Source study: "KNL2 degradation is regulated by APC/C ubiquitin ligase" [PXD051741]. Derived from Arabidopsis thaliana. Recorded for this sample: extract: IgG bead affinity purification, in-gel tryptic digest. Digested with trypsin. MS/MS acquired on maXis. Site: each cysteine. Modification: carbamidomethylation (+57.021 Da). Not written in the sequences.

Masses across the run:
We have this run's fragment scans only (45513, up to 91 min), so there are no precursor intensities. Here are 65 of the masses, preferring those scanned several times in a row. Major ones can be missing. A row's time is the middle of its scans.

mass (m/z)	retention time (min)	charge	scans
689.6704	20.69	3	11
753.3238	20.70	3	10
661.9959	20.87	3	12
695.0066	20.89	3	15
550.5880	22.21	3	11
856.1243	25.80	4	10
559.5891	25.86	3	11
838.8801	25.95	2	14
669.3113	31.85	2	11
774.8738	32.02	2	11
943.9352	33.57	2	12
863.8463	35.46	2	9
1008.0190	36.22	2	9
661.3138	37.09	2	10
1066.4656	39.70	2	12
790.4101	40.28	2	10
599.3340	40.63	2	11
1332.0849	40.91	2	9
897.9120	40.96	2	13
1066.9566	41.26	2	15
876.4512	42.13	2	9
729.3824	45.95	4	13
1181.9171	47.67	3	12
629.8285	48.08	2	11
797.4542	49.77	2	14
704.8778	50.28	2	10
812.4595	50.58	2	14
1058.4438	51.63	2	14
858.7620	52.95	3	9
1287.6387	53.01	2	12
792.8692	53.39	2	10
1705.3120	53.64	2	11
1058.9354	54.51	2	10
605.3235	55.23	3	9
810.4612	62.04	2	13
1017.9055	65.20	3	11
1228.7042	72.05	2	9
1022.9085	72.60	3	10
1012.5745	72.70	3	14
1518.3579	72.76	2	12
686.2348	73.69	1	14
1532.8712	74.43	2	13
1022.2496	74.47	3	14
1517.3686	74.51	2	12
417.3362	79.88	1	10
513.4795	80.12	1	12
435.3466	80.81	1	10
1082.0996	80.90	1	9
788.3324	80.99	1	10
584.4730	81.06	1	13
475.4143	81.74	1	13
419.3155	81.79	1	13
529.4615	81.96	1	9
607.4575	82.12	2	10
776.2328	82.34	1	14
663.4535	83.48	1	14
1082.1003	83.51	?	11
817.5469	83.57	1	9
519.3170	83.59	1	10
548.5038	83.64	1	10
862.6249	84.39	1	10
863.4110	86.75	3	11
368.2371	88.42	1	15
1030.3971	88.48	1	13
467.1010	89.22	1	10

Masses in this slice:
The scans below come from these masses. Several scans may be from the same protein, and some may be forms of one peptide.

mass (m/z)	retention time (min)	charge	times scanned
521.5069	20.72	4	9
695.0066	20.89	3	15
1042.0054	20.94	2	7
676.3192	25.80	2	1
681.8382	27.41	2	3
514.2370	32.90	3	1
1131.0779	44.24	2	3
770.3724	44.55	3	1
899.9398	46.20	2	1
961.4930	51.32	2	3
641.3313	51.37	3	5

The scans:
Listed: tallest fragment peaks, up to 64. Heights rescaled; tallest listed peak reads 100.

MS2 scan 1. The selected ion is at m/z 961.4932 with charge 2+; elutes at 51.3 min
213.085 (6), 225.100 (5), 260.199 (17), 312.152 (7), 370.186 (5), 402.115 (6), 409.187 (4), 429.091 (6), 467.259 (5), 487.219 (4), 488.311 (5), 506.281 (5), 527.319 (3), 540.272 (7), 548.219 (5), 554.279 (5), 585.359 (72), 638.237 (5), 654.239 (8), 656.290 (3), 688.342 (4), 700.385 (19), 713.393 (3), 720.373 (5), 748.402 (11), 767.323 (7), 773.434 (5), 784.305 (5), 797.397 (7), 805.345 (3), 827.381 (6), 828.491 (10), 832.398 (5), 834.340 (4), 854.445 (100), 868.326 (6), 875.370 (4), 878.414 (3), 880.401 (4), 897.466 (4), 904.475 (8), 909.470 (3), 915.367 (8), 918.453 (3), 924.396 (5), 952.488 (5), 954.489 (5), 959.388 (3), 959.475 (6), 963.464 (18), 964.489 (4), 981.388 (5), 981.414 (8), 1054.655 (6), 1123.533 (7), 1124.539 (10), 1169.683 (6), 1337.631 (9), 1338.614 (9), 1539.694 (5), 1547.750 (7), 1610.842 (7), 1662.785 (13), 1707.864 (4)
Labelled peaks: y2+ (260.20) | y4+ (488.31) | y5+ (585.36) | y6+ (700.39) | y7+ (828.49) | y9+ (1054.66) | y10+ (1169.68) | y12++ (748.40) | y13+ (1610.84) | y14+ (1707.86) | y14++ (854.45) | b3+ (312.15) | b7+ (868.33) | b8+ (981.41) | b11+ (1337.63) | b13+ (1547.75) | b14+ (1662.79) | y13-NH3++ (797.40) | p-H2O++ (952.49) | int(PD) (213.09) | int(PDYYD) (654.24) | int(PDYYDI) (767.32)
Proposed peptide: DVPDYYDIIKDPIDLK
Confidence: 99%
From: Histone acetyltransferase GCN5 (HAG1, Q9AR19)

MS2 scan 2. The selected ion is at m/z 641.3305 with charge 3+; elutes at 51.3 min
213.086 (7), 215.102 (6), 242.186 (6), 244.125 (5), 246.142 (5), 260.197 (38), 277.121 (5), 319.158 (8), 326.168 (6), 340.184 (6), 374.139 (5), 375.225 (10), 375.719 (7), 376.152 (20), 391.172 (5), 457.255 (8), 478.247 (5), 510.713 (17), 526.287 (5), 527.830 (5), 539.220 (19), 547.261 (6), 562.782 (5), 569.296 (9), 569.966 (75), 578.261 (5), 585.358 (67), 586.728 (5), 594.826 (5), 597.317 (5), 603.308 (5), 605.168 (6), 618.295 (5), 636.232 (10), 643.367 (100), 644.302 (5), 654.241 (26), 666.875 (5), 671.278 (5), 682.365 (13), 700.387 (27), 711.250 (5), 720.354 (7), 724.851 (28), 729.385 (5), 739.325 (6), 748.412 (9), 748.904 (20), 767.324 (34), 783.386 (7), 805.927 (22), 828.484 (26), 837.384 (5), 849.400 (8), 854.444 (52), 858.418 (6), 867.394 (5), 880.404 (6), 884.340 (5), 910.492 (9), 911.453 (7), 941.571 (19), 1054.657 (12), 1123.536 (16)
Same neutral mass as scan 1, at another charge and at about the same time. The peaks in common include that scan's y2+, y5+, y6+, y7+, y9+, y12++ and y14++.
Labelled peaks: y2+ (260.20) | y3+ (375.23) | y5+ (585.36) | y6+ (700.39) | y7+ (828.48) | y8+ (941.57) | y9+ (1054.66) | y9++ (527.83) | y11++ (666.88) | y12++ (748.41) | y13++ (805.93) | y14++ (854.44) | y14+++ (569.97) | b2+ (215.10) | y2-H2O+ (242.19) | int(PDY) (376.15) | int(PDYYD) (654.24) | int(PDYYDI) (767.32)
Proposed peptide: DVPDYYDIIKDPIDLK
Confidence: 99%
From: Histone acetyltransferase GCN5 (HAG1, Q9AR19)

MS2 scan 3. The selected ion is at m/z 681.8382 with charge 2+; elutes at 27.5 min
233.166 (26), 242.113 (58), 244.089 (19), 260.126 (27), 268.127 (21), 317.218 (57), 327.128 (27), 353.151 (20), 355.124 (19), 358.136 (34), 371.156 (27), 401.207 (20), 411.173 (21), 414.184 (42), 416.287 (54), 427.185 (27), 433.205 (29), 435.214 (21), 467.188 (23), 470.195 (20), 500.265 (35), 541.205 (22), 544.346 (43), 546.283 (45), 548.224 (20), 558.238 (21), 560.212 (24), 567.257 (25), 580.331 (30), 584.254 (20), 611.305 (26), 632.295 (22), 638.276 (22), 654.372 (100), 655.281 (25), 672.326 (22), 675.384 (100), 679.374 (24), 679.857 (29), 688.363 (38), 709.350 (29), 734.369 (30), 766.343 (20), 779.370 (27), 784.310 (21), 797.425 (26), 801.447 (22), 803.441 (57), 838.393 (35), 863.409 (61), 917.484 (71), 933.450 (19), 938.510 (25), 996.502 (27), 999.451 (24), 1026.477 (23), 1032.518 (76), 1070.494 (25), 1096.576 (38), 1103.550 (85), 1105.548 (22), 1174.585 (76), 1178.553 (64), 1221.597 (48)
Labelled peaks: y7+ (734.37) | y8+ (863.41) | y11+ (1178.55) | b4+ (401.21) | b6-H2O+ (611.31)
Proposed peptide: AISEVEDAATQTK
Confidence: 90%
From: Eukaryotic translation initiation factor 5B (AT9943_LOCUS5676, A0A7G2E3C9)

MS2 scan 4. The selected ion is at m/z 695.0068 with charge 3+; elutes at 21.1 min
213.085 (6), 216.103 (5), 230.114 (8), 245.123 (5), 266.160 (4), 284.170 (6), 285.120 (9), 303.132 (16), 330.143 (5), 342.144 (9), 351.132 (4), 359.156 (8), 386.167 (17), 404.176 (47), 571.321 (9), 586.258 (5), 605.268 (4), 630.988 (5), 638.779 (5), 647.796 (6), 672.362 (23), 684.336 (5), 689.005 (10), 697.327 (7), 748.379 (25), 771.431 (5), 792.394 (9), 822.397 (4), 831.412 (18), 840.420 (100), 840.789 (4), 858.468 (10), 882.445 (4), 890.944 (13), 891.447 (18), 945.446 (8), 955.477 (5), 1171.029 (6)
Labelled peaks: y2+ (284.17) | y5+ (571.32) | y6+ (672.36) | y7+ (771.43) | y8+ (858.47) | y15++ (748.38) | y17++ (840.42) | y18++ (890.94) | b3+ (303.13) | b4+ (404.18) | y2-H2O+ (266.16) | y17-H2O++ (831.41) | y18-NH3++ (882.45) | b3-H2O+ (285.12) | b4-H2O+ (386.17) | b14-H2O++ (647.80) | b15-H2O++ (697.33) | p-H2O+++ (689.01) | int(QT) (230.11) | y18++ isotope (891.45)
Proposed peptide: SSQTPSPSHSASASVTSSLHK
Confidence: 90%
From: Histone acetyltransferase GCN5 (HAG1, Q9AR19)

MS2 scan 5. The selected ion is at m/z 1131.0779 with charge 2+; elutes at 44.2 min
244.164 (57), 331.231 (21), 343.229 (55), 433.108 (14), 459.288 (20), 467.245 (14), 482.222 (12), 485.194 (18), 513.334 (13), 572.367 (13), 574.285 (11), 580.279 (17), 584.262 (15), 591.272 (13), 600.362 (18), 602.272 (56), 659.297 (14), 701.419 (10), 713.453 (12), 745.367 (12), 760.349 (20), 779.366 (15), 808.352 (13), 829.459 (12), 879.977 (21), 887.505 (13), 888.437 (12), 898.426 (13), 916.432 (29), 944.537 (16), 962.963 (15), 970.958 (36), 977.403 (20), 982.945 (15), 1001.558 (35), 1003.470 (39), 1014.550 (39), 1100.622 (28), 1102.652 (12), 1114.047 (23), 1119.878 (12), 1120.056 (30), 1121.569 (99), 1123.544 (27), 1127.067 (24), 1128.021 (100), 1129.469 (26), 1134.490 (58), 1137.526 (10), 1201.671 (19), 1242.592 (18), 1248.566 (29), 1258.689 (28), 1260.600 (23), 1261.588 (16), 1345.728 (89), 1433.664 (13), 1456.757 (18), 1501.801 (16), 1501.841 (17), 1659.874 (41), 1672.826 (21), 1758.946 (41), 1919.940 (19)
Labelled peaks: y2+ (244.16) | y3+ (343.23) | y5+ (513.33) | y6+ (600.36) | y7+ (713.45) | y9+ (887.51) | y10+ (944.54) | y11+ (1001.56) | y12+ (1100.62) | y13+ (1201.67) | y14+ (1258.69) | y15+ (1345.73) | y17+ (1501.80) | y19+ (1659.87) | y20+ (1758.95) | y20++ (879.98) | b7+ (602.27) | b8+ (659.30) | b9+ (760.35) | b11+ (916.43) | b12+ (1003.47) | b15+ (1260.60) | b6-H2O+ (485.19) | b7-H2O+ (584.26) | b11-H2O+ (898.43) | b15-H2O+ (1242.59) | a11+ (888.44)
Proposed peptide: DGGSSVVGTGVSGTVGGSSISGLVPK
Confidence: 90%
From: Histone acetyltransferase GCN5 (HAG1, Q9AR19)

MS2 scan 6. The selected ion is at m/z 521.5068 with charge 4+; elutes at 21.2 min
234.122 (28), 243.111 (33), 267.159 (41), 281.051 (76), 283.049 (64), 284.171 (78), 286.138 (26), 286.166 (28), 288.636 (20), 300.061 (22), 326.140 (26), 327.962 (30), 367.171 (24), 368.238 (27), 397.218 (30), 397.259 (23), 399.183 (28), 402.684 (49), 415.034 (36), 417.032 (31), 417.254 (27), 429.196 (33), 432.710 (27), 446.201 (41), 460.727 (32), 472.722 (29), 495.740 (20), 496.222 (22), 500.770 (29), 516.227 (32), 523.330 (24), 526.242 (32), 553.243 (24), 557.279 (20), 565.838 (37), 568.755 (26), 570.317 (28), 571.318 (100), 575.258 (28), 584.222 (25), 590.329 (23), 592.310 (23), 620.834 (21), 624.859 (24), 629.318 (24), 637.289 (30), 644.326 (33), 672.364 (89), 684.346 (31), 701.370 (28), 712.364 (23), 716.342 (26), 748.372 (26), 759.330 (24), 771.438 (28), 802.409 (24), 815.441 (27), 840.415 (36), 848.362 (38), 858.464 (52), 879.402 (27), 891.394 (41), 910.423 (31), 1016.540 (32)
The same neutral mass as scan 4, at another charge and at about the same time. The peaks in common include scan 4's y2+, y5+, y6+, y7+, y8+, y15++ and y17++.
Labelled peaks: y2+ (284.17) | y3+ (397.26) | y5+ (571.32) | y5++ (286.17) | y6+ (672.36) | y7+ (771.44) | y8+ (858.46) | y10+ (1016.54) | y15++ (748.37) | y17++ (840.42) | b9-H2O+ (891.39) | b9-H2O++ (446.20) | b12-H2O++ (568.76) | int(TPS) (286.14)
Proposed peptide: SSQTPSPSHSASASVTSSLHK
Confidence: 90%
From: Histone acetyltransferase GCN5 (HAG1, Q9AR19)

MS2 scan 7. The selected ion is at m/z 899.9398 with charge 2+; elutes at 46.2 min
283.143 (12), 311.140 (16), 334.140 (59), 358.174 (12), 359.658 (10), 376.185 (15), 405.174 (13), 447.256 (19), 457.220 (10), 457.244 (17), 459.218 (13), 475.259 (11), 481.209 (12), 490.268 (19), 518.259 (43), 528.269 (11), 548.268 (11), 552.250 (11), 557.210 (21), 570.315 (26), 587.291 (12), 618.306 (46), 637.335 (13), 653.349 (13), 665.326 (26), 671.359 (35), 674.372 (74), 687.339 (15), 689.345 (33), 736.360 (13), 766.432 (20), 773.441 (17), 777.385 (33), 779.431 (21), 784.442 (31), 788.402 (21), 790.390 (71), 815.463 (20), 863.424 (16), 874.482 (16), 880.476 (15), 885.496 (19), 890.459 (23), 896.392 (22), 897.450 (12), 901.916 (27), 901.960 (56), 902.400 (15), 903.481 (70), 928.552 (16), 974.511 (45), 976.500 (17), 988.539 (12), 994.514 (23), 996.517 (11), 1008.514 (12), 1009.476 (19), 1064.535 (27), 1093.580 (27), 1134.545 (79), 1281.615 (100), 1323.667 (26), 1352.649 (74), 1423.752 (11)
Labelled peaks: y5+ (618.31) | y6+ (689.35) | y7+ (790.39) | y8+ (903.48) | y9+ (974.51) | y10+ (1134.55) | y11+ (1281.62) | y12+ (1352.65) | b3+ (334.14) | b5+ (518.26) | b6+ (665.33) | b8+ (896.39) | b9+ (1009.48) | a6+ (637.34)
Proposed peptide: FGEIAFCAITADEQVK
Confidence: 99%
From: Histone acetyltransferase GCN5 (HAG1, Q9AR19)

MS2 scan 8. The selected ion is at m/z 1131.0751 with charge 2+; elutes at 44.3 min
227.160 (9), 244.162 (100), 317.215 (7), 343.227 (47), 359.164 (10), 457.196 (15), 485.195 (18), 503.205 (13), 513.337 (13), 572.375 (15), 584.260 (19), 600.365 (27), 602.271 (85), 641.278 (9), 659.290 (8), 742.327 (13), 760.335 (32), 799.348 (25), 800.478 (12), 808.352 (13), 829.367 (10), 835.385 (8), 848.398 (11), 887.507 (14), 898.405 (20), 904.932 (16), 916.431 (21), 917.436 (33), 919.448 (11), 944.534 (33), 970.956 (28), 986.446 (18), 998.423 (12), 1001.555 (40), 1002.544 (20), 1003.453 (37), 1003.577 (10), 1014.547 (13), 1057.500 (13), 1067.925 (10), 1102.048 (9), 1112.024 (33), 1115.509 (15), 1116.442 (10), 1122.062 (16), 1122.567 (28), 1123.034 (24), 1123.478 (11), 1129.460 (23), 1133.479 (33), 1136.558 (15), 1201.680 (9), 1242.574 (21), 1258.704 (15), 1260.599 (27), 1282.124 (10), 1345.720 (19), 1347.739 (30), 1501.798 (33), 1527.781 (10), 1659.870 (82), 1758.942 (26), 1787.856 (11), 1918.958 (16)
Same precursor as scan 5 and at about the same time. Shared peaks include that scan's y10+, y11+, y13+, y14+, y15+, y17+, y19+ and y20+.
Labelled peaks: y2+ (244.16) | y3+ (343.23) | y5+ (513.34) | y6+ (600.37) | y8+ (800.48) | y9+ (887.51) | y10+ (944.53) | y11+ (1001.56) | y13+ (1201.68) | y14+ (1258.70) | y15+ (1345.72) | y17+ (1501.80) | y19+ (1659.87) | y20+ (1758.94) | b6+ (503.21) | b7+ (602.27) | b8+ (659.29) | b9+ (760.34) | b11+ (916.43) | b12+ (1003.45) | b15+ (1260.60) | b23+ (1918.96) | b6-H2O+ (485.20) | b7-H2O+ (584.26) | b8-H2O+ (641.28) | b9-H2O+ (742.33) | b10-H2O+ (799.35) | b11-H2O+ (898.41) | b15-H2O+ (1242.57) | b22-H2O+ (1787.86) | p-H2O++ (1122.06) | p-NH3++ (1122.57)
Proposed peptide: DGGSSVVGTGVSGTVGGSSISGLVPK
Confidence: 90%
From: Histone acetyltransferase GCN5 (HAG1, Q9AR19)

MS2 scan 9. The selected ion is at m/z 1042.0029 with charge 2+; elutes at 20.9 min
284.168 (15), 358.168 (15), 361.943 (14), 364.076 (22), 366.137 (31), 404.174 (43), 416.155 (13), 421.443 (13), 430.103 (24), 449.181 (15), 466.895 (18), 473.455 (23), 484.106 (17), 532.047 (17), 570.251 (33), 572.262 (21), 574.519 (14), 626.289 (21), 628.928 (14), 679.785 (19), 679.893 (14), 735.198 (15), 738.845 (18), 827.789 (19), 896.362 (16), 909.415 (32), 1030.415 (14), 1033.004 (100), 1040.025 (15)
Labelled peaks: y2+ (284.17) | b4+ (404.17) | b9+ (909.42) | b6-H2O+ (570.25) | p-H2O++ (1033.00)
Proposed peptide: SSQTPSPSHSASASVTSSLHK
Confidence: 60%
Alternatives: something unlisted [40%]
From: Histone acetyltransferase GCN5 (HAG1, Q9AR19), if the peptide is right

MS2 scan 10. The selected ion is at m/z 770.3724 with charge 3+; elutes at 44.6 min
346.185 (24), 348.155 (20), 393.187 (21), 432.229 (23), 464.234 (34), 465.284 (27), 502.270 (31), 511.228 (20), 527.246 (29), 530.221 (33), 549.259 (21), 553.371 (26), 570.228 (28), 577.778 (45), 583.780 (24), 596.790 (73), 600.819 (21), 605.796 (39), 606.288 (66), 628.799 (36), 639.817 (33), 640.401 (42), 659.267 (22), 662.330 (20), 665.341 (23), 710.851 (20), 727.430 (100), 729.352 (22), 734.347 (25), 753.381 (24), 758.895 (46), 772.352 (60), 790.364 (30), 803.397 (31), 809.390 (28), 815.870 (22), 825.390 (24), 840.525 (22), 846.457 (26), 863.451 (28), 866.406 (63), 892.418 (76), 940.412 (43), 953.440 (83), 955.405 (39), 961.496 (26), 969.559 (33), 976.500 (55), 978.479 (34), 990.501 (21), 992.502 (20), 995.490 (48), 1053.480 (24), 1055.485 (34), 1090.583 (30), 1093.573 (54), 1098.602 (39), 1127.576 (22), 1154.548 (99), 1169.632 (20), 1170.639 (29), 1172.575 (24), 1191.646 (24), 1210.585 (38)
Labelled peaks: y7+ (825.39) | y8+ (940.41) | y9++ (527.25) | y13++ (790.36) | b6+ (729.35) | b7+ (892.42) | b8+ (1055.49) | b9+ (1154.55) | b9++ (577.78) | b13++ (815.87) | y16-H2O++ (953.44)
Proposed peptide: RVESEQYYVTLDM[+15.9949]FVADAR as its M+1 isotope
Confidence: 70%
Alternatives: something unlisted [30%]
From: Histone acetyltransferase GCN5 (HAG1, Q9AR19), if the peptide is right

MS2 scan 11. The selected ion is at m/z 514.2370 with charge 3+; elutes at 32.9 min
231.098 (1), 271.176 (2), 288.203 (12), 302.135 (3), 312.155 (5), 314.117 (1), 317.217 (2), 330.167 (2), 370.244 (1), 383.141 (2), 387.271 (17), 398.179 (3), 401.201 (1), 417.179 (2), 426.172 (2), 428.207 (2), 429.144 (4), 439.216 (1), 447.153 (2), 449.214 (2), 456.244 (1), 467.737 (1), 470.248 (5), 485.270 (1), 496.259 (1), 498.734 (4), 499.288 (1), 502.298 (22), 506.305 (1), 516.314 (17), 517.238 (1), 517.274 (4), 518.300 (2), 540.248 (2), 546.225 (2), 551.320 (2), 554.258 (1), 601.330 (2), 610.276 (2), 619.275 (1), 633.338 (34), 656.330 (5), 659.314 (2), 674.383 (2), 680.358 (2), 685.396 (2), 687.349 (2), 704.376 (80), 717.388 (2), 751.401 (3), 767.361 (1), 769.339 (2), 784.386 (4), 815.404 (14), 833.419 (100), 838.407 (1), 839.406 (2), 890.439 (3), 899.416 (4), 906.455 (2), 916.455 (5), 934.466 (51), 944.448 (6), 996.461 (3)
Labelled peaks: y4+ (470.25) | y5+ (656.33) | y6+ (784.39) | y7+ (899.42) | y8+ (996.46) | y8++ (498.73) | y6-NH3+ (767.36) | y9-H2O++ (540.25) | b4-H2O+ (426.17)
Proposed peptide: EAGWTPDQWGHTR
Confidence: 90%
From: Histone acetyltransferase GCN5 (HAG1, Q9AR19)

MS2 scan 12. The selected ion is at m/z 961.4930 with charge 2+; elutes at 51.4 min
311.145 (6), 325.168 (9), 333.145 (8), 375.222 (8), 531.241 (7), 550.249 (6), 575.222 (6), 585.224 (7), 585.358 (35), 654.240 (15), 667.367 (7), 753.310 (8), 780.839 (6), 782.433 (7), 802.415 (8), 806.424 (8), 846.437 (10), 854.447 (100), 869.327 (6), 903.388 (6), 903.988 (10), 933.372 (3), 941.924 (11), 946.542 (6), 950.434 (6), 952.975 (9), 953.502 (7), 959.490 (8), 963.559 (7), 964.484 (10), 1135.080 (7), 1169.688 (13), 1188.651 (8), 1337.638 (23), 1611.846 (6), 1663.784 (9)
Same precursor as scan 1 and at about the same time. Recurring here: scan 1's b11+, y5+, y10+ and y14++.
Labelled peaks: y3+ (375.22) | y5+ (585.36) | y10+ (1169.69) | y14++ (854.45) | y15++ (903.99) | b6+ (753.31) | b11+ (1337.64) | p-NH3++ (952.98) | int(PDYYD) (654.24)
Proposed peptide: DVPDYYDIIKDPIDLK
Confidence: 90%
From: Histone acetyltransferase GCN5 (HAG1, Q9AR19)

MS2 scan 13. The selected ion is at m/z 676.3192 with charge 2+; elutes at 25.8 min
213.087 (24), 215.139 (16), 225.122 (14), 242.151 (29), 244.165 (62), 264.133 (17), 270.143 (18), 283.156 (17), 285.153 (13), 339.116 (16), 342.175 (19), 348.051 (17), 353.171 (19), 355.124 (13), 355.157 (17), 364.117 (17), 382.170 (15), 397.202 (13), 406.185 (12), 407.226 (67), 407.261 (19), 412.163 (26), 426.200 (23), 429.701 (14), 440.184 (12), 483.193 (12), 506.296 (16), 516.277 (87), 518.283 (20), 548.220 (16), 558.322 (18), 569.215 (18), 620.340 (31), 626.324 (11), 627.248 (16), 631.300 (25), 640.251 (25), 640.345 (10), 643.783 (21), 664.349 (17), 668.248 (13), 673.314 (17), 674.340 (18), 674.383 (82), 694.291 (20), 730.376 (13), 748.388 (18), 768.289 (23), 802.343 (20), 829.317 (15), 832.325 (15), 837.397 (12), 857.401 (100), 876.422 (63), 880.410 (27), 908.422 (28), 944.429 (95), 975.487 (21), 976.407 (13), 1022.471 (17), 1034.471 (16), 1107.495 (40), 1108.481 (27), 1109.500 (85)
Labelled peaks: y2+ (244.17) | y3+ (407.23) | y4+ (506.30) | y5+ (620.34) | y6+ (748.39) | y7+ (908.42) | y8+ (1022.47) | y9+ (1109.50) | b9+ (1108.48) | b2-H2O+ (225.12) | b4-H2O+ (426.20) | b7-NH3+ (829.32) | a2+ (215.14) | int(QNV) (342.18)
Proposed peptide: ELSNCQNVYPK
Confidence: 99%
From: Histone acetyltransferase GCN5 (HAG1, Q9AR19)

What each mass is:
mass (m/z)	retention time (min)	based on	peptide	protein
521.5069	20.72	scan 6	SSQTPSPSHSASASVTSSLHK	HAG1
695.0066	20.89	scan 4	SSQTPSPSHSASASVTSSLHK	HAG1
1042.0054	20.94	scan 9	SSQTPSPSHSASASVTSSLHK (uncertain)	HAG1, if the peptide is right
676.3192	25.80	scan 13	ELSNCQNVYPK	HAG1
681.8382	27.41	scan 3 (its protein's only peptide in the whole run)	AISEVEDAATQTK	Eukaryotic translation initiation factor 5B (A0A7G2E3C9) (rests on one peptide)
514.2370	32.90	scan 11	EAGWTPDQWGHTR	HAG1
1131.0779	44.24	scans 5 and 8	DGGSSVVGTGVSGTVGGSSISGLVPK	HAG1
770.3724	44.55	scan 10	RVESEQYYVTLDM[+15.9949]FVADAR as its M+1 isotope (uncertain)	HAG1, if the peptide is right
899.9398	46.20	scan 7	FGEIAFCAITADEQVK	HAG1
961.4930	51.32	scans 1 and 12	DVPDYYDIIKDPIDLK	HAG1
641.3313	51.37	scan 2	DVPDYYDIIKDPIDLK	HAG1

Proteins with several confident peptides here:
- Scans 1, 2, 4, 5, 6, 7, 8, 11, 12 and 13: 6 peptides of Histone acetyltransferase GCN5 (HAG1, Q9AR19). These scans cover residues 16-36, 159-184, 287-302, 396-406, 431-443 and 488-503 of its 568 residues. Scans 9 and 10 may belong here too.